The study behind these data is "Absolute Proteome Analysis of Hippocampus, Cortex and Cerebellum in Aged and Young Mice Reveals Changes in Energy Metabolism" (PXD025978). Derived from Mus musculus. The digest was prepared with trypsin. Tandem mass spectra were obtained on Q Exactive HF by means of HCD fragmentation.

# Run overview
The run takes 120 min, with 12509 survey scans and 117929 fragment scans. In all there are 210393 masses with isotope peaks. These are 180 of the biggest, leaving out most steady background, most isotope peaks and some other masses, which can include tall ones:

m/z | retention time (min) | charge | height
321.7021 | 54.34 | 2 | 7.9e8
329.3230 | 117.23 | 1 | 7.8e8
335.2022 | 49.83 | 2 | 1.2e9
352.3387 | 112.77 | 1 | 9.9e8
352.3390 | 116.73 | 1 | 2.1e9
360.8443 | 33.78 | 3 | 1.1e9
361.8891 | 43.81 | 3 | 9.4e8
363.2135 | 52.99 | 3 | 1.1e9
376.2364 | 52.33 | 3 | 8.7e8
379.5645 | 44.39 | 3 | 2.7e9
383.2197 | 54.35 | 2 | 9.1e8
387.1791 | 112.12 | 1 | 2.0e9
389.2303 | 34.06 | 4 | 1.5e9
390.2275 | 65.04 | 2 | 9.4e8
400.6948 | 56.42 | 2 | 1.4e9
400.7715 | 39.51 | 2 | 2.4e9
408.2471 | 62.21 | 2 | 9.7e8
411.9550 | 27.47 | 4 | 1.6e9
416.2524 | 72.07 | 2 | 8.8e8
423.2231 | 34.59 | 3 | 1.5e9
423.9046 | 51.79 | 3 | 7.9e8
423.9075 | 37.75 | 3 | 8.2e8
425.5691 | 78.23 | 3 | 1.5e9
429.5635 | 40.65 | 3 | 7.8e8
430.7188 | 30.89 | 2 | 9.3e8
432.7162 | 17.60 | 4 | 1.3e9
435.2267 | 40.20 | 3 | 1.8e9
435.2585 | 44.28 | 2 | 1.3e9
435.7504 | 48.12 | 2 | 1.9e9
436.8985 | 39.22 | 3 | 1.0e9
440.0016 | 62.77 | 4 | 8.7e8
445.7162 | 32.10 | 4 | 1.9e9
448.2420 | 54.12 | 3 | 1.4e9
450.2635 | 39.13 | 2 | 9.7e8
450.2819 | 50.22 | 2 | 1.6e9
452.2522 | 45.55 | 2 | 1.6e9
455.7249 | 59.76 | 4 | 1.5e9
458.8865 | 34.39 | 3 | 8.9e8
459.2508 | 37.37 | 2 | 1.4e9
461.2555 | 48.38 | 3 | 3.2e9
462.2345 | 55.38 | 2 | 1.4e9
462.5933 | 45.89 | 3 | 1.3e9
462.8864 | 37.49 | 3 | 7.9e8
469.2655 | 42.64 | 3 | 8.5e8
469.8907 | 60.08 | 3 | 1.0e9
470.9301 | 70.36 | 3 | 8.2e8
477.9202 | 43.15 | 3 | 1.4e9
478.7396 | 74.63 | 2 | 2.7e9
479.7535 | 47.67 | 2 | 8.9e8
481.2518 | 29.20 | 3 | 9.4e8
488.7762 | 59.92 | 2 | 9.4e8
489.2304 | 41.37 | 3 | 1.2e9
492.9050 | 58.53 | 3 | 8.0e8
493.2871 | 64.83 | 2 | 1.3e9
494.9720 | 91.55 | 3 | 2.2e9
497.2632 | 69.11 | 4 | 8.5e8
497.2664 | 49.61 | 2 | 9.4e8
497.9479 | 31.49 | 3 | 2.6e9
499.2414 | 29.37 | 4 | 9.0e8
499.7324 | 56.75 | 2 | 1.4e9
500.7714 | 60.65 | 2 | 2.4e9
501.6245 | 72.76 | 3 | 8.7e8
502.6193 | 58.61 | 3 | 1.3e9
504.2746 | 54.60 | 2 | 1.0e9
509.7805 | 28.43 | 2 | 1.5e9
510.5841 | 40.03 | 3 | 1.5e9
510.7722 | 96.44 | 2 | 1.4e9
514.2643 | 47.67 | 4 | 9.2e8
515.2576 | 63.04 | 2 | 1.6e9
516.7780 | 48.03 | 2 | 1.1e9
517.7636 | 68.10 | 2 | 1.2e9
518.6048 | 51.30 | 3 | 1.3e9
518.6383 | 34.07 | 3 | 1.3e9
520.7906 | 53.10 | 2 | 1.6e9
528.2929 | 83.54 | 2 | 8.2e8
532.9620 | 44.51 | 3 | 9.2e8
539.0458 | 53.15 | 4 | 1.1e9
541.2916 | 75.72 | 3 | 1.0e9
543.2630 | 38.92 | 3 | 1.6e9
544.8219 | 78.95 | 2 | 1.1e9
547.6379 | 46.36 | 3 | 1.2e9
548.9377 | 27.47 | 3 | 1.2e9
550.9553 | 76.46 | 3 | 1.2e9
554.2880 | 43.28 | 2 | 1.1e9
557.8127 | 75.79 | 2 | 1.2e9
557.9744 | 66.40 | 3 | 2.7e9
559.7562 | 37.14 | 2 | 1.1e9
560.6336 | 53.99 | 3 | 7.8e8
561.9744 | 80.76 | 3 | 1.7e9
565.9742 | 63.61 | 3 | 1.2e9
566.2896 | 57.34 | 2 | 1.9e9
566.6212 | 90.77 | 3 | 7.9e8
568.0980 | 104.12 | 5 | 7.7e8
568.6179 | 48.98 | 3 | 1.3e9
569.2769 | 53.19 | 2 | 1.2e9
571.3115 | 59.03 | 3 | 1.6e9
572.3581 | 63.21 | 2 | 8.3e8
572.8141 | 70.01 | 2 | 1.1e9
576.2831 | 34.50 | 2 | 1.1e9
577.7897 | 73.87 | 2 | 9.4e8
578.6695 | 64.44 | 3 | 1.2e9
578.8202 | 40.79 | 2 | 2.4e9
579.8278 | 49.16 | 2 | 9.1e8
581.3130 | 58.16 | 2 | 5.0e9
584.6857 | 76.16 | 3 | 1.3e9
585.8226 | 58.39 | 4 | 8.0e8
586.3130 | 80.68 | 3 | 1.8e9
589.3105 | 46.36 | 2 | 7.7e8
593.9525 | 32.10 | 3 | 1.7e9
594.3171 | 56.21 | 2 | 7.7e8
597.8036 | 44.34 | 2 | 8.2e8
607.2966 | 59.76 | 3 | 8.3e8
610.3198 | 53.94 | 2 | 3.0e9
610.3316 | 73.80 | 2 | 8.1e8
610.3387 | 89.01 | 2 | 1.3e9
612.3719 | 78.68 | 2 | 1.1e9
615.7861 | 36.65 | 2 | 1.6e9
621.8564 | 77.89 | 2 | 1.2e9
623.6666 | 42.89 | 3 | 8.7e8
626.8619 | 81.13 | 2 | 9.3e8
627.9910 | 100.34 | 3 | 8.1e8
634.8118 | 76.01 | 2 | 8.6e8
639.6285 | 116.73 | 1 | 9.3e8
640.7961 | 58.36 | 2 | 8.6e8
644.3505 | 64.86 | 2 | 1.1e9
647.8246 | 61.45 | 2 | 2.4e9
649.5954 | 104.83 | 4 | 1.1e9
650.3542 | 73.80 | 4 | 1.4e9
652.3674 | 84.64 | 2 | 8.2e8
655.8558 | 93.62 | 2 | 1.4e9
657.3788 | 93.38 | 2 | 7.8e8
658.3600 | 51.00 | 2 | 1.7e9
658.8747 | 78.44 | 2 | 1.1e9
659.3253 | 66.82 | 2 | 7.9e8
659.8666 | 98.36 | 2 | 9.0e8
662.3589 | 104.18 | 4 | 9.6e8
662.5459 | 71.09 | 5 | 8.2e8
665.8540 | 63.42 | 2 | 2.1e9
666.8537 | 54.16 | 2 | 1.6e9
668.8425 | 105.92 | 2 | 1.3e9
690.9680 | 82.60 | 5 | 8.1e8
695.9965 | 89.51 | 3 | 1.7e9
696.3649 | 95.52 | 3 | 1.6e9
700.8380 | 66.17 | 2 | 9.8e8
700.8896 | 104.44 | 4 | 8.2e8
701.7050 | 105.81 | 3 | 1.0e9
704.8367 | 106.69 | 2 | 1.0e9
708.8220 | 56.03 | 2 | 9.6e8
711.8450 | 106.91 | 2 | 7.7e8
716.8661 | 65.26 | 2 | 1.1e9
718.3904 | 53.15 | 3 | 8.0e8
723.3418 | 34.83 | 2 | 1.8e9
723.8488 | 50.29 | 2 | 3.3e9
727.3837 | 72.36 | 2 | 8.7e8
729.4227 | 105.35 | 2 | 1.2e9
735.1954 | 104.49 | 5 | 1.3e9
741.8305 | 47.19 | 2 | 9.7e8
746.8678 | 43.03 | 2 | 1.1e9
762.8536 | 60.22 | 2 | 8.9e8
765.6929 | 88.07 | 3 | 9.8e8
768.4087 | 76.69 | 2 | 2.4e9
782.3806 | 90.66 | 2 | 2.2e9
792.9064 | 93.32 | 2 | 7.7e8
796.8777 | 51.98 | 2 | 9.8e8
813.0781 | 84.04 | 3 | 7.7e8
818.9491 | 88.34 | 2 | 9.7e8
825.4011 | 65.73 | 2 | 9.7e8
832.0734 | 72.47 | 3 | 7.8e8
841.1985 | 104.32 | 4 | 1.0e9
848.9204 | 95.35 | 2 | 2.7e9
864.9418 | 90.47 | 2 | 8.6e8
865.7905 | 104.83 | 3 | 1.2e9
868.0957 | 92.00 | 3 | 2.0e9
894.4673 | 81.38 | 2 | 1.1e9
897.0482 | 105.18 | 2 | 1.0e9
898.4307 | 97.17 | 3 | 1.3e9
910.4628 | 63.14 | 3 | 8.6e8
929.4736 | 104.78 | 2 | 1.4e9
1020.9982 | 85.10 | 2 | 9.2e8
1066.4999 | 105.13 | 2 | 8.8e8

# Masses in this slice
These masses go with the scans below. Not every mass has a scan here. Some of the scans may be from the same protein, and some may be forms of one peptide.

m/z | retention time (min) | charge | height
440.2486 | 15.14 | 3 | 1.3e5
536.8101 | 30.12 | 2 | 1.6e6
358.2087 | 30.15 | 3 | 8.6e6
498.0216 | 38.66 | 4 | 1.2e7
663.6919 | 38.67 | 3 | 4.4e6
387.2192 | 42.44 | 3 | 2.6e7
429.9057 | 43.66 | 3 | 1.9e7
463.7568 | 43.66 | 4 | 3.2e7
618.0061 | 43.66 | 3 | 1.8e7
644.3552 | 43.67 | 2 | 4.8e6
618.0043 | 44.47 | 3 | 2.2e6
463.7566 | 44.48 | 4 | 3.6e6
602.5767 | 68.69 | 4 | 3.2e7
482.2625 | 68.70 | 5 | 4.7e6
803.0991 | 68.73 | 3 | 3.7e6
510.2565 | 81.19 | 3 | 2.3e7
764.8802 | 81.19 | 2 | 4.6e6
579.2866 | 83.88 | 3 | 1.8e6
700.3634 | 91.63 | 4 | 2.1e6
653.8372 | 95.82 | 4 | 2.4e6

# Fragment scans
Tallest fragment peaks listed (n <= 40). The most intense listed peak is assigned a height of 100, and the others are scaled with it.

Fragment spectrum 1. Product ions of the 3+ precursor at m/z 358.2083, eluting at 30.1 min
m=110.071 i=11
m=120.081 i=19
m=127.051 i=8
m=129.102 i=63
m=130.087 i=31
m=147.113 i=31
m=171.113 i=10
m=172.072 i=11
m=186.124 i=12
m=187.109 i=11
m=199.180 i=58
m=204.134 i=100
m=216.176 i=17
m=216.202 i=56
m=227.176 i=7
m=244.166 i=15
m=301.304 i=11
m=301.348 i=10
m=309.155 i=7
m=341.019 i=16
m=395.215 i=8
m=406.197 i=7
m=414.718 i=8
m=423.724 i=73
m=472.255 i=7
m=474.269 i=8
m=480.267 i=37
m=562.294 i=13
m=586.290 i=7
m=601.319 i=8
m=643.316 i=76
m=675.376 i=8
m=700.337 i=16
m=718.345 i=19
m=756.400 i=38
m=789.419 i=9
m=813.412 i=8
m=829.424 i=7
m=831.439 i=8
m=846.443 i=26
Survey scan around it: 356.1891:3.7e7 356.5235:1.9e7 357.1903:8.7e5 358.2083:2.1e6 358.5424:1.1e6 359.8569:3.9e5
Fragment annotation:
147.113 y1
204.134 y2
406.197 y4
562.294 y5
675.376 y6
789.419 y7
395.215 y7(2+)
846.443 y8
423.724 y8(2+)
480.267 y9(2+)
227.176 b2
129.102 y1-H2O
130.087 y1-NH3
186.124 y2-H2O
187.109 y2-NH3
829.424 y8-NH3
414.718 y8-H2O(2+)
199.180 a2
171.113 int LG
172.072 int GN
472.255 int IRSD
Candidate sequences:
#1 LLGNIRSDGK (0.99)
Protein: ATP synthase F(1) complex subunit alpha, mitochondrial (Atp5f1a, Q03265)

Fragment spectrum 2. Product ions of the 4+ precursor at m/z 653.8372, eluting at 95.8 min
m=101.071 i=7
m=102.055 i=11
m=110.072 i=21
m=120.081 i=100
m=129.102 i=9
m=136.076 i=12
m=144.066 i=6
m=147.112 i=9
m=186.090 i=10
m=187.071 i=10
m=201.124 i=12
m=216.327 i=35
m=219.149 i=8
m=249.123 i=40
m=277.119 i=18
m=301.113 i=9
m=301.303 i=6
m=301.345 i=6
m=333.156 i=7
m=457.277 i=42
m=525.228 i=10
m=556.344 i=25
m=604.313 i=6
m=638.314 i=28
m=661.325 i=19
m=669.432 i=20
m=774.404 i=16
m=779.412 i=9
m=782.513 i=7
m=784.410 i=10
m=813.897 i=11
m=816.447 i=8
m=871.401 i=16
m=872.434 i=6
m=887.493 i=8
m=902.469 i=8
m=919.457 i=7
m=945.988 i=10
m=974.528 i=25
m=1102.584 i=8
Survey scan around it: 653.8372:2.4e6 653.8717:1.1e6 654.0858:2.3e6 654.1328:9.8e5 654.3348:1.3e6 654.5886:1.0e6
Fragment annotation:
604.313 y5
661.325 y6
774.404 y7
887.493 y8
974.528 y9
1102.584 y10
784.410 y14(2+)
902.469 y16(2+)
945.988 y17(2+)
779.412 y21(3+)
277.119 b2
249.123 a2
201.124 int LS
333.156 int NAF
101.071 imm Q
102.055 imm E
110.072 imm H
120.081 imm F
Candidate sequences:
#1 FENAFLSHVISQHQSLLGNIRSD (0.90)
Protein: ATP synthase F(1) complex subunit alpha, mitochondrial (Atp5f1a, Q03265)

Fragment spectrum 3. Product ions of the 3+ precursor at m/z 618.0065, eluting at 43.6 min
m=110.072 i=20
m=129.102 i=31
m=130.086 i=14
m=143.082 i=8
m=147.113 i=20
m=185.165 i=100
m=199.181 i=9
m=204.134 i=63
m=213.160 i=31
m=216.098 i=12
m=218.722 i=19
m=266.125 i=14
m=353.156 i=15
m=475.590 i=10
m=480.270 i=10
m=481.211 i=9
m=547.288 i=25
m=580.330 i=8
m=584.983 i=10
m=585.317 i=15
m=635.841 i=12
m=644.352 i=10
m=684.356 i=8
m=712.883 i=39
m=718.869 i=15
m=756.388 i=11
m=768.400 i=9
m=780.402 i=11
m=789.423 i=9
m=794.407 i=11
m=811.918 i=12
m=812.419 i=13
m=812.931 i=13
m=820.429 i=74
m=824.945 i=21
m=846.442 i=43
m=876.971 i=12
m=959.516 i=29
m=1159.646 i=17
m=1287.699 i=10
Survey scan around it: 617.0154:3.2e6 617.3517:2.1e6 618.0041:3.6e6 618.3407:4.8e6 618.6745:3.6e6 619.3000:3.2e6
Compared with scan 1, this peptide measures about 779.39 Da heavier. The peaks in common include scan 1's y1, y2, y7, y8 and y9(2+).
Fragment annotation:
147.113 y1
204.134 y2
789.423 y7
846.442 y8
959.516 y9
480.270 y9(2+)
1159.646 y11
580.330 y11(2+)
1287.699 y12
644.352 y12(2+)
712.883 y13(2+)
820.429 y15(2+)
547.288 y15(3+)
876.971 y16(2+)
584.983 y16(3+)
213.160 b2
780.402 b7
824.945 b15(2+)
129.102 y1-H2O
130.086 y1-NH3
635.841 y12-NH3(2+)
768.400 y14-NH3(2+)
811.918 y15-NH3(2+)
185.165 a2
216.098 int SQ
266.125 int QH
353.156 int SQH
110.072 imm H
585.317 y16(3+)+i
812.419 y15-NH3(2+)+i
Candidate sequences:
#1 VISQHQSLLGNIRSDGK (0.99)
Protein: ATP synthase F(1) complex subunit alpha, mitochondrial (Atp5f1a, Q03265)

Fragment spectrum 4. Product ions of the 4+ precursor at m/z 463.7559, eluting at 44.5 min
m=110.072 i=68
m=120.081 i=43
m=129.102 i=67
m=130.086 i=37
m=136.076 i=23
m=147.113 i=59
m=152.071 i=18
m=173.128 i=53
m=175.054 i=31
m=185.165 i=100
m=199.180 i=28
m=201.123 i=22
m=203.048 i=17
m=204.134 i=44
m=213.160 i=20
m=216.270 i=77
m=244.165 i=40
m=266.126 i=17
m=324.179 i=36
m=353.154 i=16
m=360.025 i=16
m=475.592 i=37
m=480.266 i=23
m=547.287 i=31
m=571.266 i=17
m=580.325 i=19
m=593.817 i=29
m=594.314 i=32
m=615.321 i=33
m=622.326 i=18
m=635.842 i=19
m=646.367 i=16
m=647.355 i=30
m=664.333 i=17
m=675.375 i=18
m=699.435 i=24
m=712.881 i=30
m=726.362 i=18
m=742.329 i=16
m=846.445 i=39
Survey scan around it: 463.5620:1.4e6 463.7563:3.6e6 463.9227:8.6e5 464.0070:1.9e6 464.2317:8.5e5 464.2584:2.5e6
The same neutral mass as scan 3, in a different charge state. The peaks in common include scan 3's b2, y1, y2, y8, y9(2+), y11(2+), y13(2+) and y15(3+).
Fragment annotation:
147.113 y1
204.134 y2
675.375 y6
846.445 y8
480.266 y9(2+)
580.325 y11(2+)
712.881 y13(2+)
475.592 y13(3+)
547.287 y15(3+)
213.160 b2
129.102 y1-H2O
130.086 y1-NH3
635.842 y12-NH3(2+)
185.165 a2
173.128 int IS-CO
201.123 int IS
266.126 int QH
353.154 int SQH
110.072 imm H
Candidate sequences:
#1 VISQHQSLLGNIRSDGK (0.99)
Protein: ATP synthase F(1) complex subunit alpha, mitochondrial (Atp5f1a, Q03265)

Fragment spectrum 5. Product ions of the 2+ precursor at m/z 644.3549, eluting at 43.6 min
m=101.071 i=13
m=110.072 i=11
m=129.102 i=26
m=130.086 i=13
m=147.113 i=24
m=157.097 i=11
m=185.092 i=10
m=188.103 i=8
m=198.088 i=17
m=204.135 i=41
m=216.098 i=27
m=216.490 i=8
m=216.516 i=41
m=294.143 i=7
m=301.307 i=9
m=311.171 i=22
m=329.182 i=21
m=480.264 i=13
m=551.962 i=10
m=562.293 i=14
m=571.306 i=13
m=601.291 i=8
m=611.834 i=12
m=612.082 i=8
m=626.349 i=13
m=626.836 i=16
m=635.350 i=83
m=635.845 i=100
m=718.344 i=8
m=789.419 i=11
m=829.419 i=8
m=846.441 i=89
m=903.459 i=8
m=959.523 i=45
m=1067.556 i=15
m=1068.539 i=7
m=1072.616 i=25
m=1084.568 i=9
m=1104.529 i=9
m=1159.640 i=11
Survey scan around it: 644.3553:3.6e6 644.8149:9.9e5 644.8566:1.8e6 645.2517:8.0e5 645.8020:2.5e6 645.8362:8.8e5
Against scan 1, the neutral mass is about 215.09 Da heavier. The peaks in common include that scan's y1, y2, y5, y7, y8 and y9(2+).
Fragment annotation:
147.113 y1
204.135 y2
562.293 y5
789.419 y7
846.441 y8
959.523 y9
480.264 y9(2+)
1072.616 y10
1159.640 y11
216.098 b2
329.182 b3
1084.568 b10
571.306 b11(2+)
129.102 y1-H2O
130.086 y1-NH3
829.419 y8-NH3
198.088 b2-H2O
311.171 b3-H2O
1067.556 b10-NH3
101.071 a1
188.103 a2
635.350 p-H2O(2+)
635.845 p-NH3(2+)
Candidate sequences:
#1 QSLLGNIRSDGK (0.99)
Protein: ATP synthase F(1) complex subunit alpha, mitochondrial (Atp5f1a, Q03265)

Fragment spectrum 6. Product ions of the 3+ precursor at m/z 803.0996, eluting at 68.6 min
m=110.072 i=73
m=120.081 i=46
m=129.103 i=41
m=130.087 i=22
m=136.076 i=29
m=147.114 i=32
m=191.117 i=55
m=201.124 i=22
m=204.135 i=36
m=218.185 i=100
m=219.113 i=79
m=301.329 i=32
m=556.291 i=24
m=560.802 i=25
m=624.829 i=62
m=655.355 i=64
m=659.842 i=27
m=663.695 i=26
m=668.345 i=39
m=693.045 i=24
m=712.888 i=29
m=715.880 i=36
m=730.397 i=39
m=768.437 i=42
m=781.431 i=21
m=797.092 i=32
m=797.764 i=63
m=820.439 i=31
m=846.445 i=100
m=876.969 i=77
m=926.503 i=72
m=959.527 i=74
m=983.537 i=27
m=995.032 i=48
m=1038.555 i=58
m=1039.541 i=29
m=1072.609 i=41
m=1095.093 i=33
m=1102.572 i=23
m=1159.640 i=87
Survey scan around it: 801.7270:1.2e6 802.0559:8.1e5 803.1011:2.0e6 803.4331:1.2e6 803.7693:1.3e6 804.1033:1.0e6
Against scan 3, the neutral mass is about 555.28 Da heavier. Recurring here: that scan's y1, y2, y8, y9, y11, y13(2+), y15(2+) and y16(2+). Moved by the same mass, divided by the ion's charge: scan 3's b2 to 768.437 (b7 here), b15(2+) to 1102.572 (b20(2+) here).
Fragment annotation:
147.114 y1
204.135 y2
846.445 y8
959.527 y9
1072.609 y10
1159.640 y11
712.888 y13(2+)
820.439 y15(2+)
876.969 y16(2+)
926.503 y17(2+)
995.032 y18(2+)
1038.555 y19(2+)
1095.093 y20(2+)
730.397 y20(3+)
219.113 b2
556.291 b5
655.355 b6
768.437 b7
983.537 b9
560.802 b10(2+)
624.829 b11(2+)
668.345 b12(2+)
781.431 b14(2+)
1102.572 b20(2+)
129.103 y1-H2O
130.087 y1-NH3
659.842 b12-NH3(2+)
715.880 b13-H2O(2+)
191.117 a2
797.092 p-H2O(3+)
201.124 int LS
110.072 imm H
120.081 imm F
Candidate sequences:
#1 AFLSHVISQHQSLLGNIRSDGK (0.99)
Protein: ATP synthase F(1) complex subunit alpha, mitochondrial (Atp5f1a, Q03265)

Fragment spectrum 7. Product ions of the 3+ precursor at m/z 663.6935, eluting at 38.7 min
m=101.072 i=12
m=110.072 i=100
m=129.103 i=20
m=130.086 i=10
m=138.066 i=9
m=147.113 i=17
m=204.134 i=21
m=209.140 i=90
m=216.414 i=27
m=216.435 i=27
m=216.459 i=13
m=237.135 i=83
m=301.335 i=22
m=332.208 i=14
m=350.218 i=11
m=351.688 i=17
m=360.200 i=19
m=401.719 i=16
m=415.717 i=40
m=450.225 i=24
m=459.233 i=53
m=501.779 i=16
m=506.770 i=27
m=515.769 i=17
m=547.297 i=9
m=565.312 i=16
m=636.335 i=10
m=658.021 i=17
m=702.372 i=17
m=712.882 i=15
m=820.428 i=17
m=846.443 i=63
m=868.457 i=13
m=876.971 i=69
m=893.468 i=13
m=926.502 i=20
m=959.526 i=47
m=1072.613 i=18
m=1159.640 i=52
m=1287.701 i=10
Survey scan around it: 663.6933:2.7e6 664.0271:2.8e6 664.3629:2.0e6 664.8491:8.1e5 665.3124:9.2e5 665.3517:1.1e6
Relative to scan 3, the neutral mass is about 137.06 Da heavier. The peaks in common include that scan's y2, y8, y9, y11, y12, y13(2+), y15(2+) and y16(2+). Moved by the same mass, divided by the ion's charge: scan 3's b2 to 350.218 (b3 here), b15(2+) to 893.468 (b16(2+) here).
Fragment annotation:
147.113 y1
204.134 y2
846.443 y8
959.526 y9
1072.613 y10
1159.640 y11
1287.701 y12
712.882 y13(2+)
820.428 y15(2+)
876.971 y16(2+)
926.502 y17(2+)
237.135 b2
350.218 b3
565.312 b5
702.372 b6
351.688 b6(2+)
415.717 b7(2+)
459.233 b8(2+)
893.468 b16(2+)
129.103 y1-H2O
130.086 y1-NH3
868.457 y16-NH3(2+)
332.208 b3-H2O
547.297 b5-H2O
450.225 b8-H2O(2+)
506.770 b9-H2O(2+)
209.140 a2
658.021 p-NH3(3+)
101.072 imm Q
110.072 imm H
Candidate sequences:
#1 HVISQHQSLLGNIRSDGK (0.99)
Protein: ATP synthase F(1) complex subunit alpha, mitochondrial (Atp5f1a, Q03265)

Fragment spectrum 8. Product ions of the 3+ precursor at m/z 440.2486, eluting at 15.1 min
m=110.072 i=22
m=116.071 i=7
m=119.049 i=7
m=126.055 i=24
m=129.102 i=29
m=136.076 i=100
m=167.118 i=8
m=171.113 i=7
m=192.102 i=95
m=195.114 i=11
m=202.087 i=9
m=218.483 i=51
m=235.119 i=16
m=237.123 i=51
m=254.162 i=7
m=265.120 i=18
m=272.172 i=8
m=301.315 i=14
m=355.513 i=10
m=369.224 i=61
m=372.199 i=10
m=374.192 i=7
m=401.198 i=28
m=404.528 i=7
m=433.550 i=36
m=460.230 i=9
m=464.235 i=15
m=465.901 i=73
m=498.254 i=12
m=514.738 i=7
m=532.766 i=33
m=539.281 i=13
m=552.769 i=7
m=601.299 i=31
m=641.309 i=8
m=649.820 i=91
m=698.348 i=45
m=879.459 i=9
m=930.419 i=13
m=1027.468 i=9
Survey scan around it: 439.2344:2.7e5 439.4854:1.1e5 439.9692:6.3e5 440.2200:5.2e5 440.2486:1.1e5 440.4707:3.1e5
Fragment annotation:
879.459 y8
539.281 y10(2+)
372.199 b7(2+)
129.102 y1-H2O
Candidate sequences:
#1 KLPTSESSVRSK (0.90)
Protein: Gap junction gamma-3 protein (Gjc3, Q921C1)

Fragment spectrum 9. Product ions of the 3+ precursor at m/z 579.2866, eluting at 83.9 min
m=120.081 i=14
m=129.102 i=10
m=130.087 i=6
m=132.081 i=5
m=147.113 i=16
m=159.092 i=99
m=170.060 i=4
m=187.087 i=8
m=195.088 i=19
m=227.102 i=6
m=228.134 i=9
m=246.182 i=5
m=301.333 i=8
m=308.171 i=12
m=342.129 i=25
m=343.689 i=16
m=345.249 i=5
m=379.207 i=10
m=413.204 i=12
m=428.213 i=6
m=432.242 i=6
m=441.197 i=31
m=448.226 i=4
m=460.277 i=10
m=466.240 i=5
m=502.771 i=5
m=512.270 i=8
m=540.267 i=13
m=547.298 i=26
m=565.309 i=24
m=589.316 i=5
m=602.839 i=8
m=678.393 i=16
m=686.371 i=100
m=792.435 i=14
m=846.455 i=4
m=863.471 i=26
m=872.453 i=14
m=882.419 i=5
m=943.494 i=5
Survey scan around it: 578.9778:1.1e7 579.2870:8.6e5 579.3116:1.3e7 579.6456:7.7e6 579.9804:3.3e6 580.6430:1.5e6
Fragment annotation: none
Candidate sequences: unidentified
Seems to contain ions of: GHIASVLNAWPEDVVK (3+, m/z 578.98): y1 147.113, b2 195.088, y2 246.182, b3 308.171, y3 345.249, b4 379.207, y4 460.277, b5 466.240, b6 565.309, y5 589.316, b7 678.393, y6 686.371, b8 792.435, b9 863.471, y7 872.453, y8 943.494

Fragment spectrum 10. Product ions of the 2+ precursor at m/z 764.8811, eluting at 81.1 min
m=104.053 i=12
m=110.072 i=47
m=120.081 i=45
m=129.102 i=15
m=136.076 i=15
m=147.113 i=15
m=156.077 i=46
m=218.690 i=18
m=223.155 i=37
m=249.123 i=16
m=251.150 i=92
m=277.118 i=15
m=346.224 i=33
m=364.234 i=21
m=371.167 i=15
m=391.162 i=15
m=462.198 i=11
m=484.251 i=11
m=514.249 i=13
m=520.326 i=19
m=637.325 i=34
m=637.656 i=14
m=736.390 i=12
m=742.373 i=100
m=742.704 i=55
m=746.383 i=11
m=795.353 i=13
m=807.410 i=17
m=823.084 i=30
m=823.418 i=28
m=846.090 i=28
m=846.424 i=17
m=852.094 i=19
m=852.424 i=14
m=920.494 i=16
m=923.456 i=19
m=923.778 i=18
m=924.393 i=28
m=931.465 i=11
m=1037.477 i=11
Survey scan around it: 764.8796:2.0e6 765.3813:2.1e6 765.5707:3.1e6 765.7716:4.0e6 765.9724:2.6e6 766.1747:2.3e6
Fragment annotation:
156.077 y1
371.167 y3
484.251 y4
807.410 y7
920.494 y8
277.118 b2
391.162 b3
462.198 b4
514.249 b9-H2O(2+)
249.123 a2
110.072 imm H
120.081 imm F
Candidate sequences:
#1 FENAFLSHVISQH (0.99)
Protein: ATP synthase F(1) complex subunit alpha, mitochondrial (Atp5f1a, Q03265)

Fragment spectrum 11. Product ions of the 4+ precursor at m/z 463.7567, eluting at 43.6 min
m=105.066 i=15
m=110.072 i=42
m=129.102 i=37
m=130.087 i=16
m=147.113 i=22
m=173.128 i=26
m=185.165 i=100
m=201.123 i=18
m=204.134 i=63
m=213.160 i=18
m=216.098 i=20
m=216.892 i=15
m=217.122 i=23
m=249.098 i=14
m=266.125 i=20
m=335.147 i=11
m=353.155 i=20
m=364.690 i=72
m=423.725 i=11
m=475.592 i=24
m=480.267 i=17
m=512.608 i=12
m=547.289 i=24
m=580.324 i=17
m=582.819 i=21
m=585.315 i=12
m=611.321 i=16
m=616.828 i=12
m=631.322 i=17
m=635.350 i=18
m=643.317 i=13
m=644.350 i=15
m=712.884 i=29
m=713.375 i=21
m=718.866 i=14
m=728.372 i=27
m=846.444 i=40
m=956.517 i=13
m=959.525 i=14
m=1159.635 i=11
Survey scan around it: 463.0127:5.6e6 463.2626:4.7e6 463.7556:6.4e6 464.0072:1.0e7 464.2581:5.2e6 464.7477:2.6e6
The same neutral mass as scan 3, in a different charge state and at about the same time. Recurring here: scan 3's y8, y9, y9(2+), y11, y11(2+), y12(2+), y13(2+) and y15(3+).
Fragment annotation:
147.113 y1
204.134 y2
846.444 y8
423.725 y8(2+)
959.525 y9
480.267 y9(2+)
1159.635 y11
580.324 y11(2+)
644.350 y12(2+)
712.884 y13(2+)
475.592 y13(3+)
547.289 y15(3+)
213.160 b2
129.102 y1-H2O
130.087 y1-NH3
635.350 y12-H2O(2+)
185.165 a2
173.128 int IS-CO
201.123 int IS
216.098 int SQ
266.125 int QH
335.147 int SQH-H2O
353.155 int SQH
110.072 imm H
Candidate sequences:
#1 VISQHQSLLGNIRSDGK (0.99)
Protein: ATP synthase F(1) complex subunit alpha, mitochondrial (Atp5f1a, Q03265)

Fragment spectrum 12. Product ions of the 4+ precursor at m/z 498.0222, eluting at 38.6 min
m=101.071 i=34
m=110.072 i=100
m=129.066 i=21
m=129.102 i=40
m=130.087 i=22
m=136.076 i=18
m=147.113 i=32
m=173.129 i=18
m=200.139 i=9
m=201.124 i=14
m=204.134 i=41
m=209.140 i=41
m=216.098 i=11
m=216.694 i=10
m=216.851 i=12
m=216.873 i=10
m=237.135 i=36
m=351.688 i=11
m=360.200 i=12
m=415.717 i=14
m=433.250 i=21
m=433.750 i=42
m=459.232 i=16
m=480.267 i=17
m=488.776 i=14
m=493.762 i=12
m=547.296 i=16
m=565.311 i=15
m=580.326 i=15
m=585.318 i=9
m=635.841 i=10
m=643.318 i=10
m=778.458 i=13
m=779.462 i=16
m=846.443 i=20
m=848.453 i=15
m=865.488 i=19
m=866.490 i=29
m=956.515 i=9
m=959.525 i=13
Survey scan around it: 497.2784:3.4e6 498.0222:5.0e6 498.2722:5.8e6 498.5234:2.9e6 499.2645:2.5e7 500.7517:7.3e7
Same neutral mass as scan 7, at another charge and at about the same time. Shared peaks include scan 7's b5, b6(2+), b7(2+), b8(2+), y1, y2, y8 and y9.
Fragment annotation:
147.113 y1
204.134 y2
846.443 y8
959.525 y9
480.267 y9(2+)
580.326 y11(2+)
237.135 b2
565.311 b5
351.688 b6(2+)
415.717 b7(2+)
459.232 b8(2+)
129.102 y1-H2O
130.087 y1-NH3
635.841 y12-NH3(2+)
209.140 a2
493.762 p-NH3(4+)
173.129 int IS-CO
201.124 int IS
216.098 int SQ
101.071 imm Q
110.072 imm H
Candidate sequences:
#1 HVISQHQSLLGNIRSDGK (0.99)
Protein: ATP synthase F(1) complex subunit alpha, mitochondrial (Atp5f1a, Q03265)

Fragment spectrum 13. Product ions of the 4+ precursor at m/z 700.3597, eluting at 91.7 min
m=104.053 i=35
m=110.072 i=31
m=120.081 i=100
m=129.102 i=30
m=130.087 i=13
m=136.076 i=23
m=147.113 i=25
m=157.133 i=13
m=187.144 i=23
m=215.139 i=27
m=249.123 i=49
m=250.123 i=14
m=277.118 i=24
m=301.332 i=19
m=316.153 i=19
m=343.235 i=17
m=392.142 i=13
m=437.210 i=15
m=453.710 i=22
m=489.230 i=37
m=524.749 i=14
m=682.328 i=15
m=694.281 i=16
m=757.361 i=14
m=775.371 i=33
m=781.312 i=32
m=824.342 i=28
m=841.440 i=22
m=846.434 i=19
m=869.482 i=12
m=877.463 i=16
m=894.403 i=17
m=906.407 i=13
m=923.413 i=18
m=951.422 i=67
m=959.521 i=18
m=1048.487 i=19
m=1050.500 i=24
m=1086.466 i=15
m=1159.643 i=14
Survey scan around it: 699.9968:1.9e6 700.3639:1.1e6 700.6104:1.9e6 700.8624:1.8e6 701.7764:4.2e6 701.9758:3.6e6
Relative to scan 6, this peptide measures about 391.13 Da heavier. The peaks in common include scan 6's y1, y8, y9 and y11.
Fragment annotation:
147.113 y1
846.434 y8
959.521 y9
1159.643 y11
841.440 y23(3+)
277.118 b2
392.142 b3
129.102 y1-H2O
130.087 y1-NH3
249.123 a2
110.072 imm H
120.081 imm F
Candidate sequences:
#1 FEN(deam)AFLSHVISQHQSLLGNIRSDGK (0.55)
#2 FENAFLSHVISQ(deam)HQSLLGNIRSDGK (0.10)
#3 FENAFLSHVISQHQ(deam)SLLGNIRSDGK (0.10)
Protein: ATP synthase F(1) complex subunit alpha, mitochondrial (Atp5f1a, Q03265), if the peptide is right

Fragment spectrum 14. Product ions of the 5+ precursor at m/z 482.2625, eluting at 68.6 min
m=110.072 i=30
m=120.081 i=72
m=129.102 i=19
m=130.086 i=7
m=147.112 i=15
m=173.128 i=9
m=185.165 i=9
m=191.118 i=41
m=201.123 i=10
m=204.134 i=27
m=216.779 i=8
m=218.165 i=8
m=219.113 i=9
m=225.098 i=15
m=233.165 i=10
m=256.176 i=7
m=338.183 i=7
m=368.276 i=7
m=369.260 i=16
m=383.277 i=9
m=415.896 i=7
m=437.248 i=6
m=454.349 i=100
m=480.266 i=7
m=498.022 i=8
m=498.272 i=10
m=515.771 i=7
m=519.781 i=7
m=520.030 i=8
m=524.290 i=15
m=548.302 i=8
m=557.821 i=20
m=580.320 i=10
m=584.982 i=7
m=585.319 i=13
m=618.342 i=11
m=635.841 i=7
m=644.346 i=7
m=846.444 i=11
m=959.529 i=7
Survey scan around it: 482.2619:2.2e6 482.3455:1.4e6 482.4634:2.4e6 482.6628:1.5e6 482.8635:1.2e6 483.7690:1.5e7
Same neutral mass as scan 6, at another charge and at about the same time. Shared peaks include scan 6's b2, y1, y2, y8 and y9.
Fragment annotation:
147.112 y1
204.134 y2
846.444 y8
959.529 y9
480.266 y9(2+)
580.320 y11(2+)
644.346 y12(2+)
584.982 y16(3+)
219.113 b2
129.102 y1-H2O
130.086 y1-NH3
635.841 y12-NH3(2+)
191.118 a2
173.128 int LS-CO
201.123 int LS
225.098 int SH
338.183 int LSH
437.248 int LSHV
110.072 imm H
120.081 imm F
585.319 y16(3+)+i
Candidate sequences:
#1 AFLSHVISQHQSLLGNIRSDGK (0.90)
Protein: ATP synthase F(1) complex subunit alpha, mitochondrial (Atp5f1a, Q03265)

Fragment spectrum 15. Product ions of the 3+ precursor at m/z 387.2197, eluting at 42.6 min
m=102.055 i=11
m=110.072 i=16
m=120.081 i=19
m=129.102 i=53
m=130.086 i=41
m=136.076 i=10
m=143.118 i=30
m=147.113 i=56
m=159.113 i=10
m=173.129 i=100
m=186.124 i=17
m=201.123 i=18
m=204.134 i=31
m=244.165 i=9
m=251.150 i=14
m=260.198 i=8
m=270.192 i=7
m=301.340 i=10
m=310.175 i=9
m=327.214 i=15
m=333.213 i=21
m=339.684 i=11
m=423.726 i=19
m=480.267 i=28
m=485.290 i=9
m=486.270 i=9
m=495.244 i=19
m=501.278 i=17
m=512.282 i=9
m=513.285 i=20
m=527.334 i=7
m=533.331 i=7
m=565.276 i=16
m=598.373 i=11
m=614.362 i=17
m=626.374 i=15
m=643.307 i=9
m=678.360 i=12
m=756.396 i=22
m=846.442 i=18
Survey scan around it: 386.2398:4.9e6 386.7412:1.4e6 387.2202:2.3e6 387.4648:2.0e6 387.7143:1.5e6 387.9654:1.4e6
Compared with scan 1, the neutral mass is about 87.03 Da heavier. The peaks in common include that scan's y1, y2, y8, y8(2+) and y9(2+).
Fragment annotation:
147.113 y1
204.134 y2
846.442 y8
423.726 y8(2+)
480.267 y9(2+)
201.123 b2
129.102 y1-H2O
130.086 y1-NH3
186.124 y2-H2O
173.129 a2
Candidate sequences:
#1 SLLGNIRSDGK (0.80)
Protein: ATP synthase F(1) complex subunit alpha, mitochondrial (Atp5f1a, Q03265), if the peptide is right

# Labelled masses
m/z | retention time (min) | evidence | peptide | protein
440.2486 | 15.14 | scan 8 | KLPTSESSVRSK | Gjc3
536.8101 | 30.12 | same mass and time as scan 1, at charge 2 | LLGNIRSDGK | Atp5f1a
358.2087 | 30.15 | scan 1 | LLGNIRSDGK | Atp5f1a
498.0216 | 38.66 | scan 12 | HVISQHQSLLGNIRSDGK | Atp5f1a
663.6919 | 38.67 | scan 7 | HVISQHQSLLGNIRSDGK | Atp5f1a
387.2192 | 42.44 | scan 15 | SLLGNIRSDGK (uncertain) | Atp5f1a, if the peptide is right
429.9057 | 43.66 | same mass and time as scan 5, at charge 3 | QSLLGNIRSDGK | Atp5f1a
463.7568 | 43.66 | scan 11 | VISQHQSLLGNIRSDGK | Atp5f1a
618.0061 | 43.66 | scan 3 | VISQHQSLLGNIRSDGK | Atp5f1a
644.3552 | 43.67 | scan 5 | QSLLGNIRSDGK | Atp5f1a
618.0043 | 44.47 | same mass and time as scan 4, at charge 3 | VISQHQSLLGNIRSDGK | Atp5f1a
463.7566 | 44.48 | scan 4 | VISQHQSLLGNIRSDGK | Atp5f1a
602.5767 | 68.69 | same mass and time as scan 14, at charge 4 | AFLSHVISQHQSLLGNIRSDGK | Atp5f1a
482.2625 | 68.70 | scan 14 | AFLSHVISQHQSLLGNIRSDGK | Atp5f1a
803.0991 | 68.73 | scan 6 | AFLSHVISQHQSLLGNIRSDGK | Atp5f1a
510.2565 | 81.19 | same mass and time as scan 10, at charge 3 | FENAFLSHVISQH | Atp5f1a
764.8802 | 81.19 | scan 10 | FENAFLSHVISQH | Atp5f1a
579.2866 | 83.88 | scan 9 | unlabelled | -
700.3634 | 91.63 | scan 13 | FEN(deam)AFLSHVISQHQSLLGNIRSDGK (uncertain) | Atp5f1a, if the peptide is right
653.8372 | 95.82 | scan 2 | FENAFLSHVISQHQSLLGNIRSD | Atp5f1a

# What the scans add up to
- Scans 1, 2, 3, 4, 5, 6, 7, 10, 11, 12 and 14: 7 peptides of ATP synthase F(1) complex subunit alpha, mitochondrial (Atp5f1a, Q03265). These scans cover residues 507-531 of its 553 residues. Scans 13 and 15 may belong here too.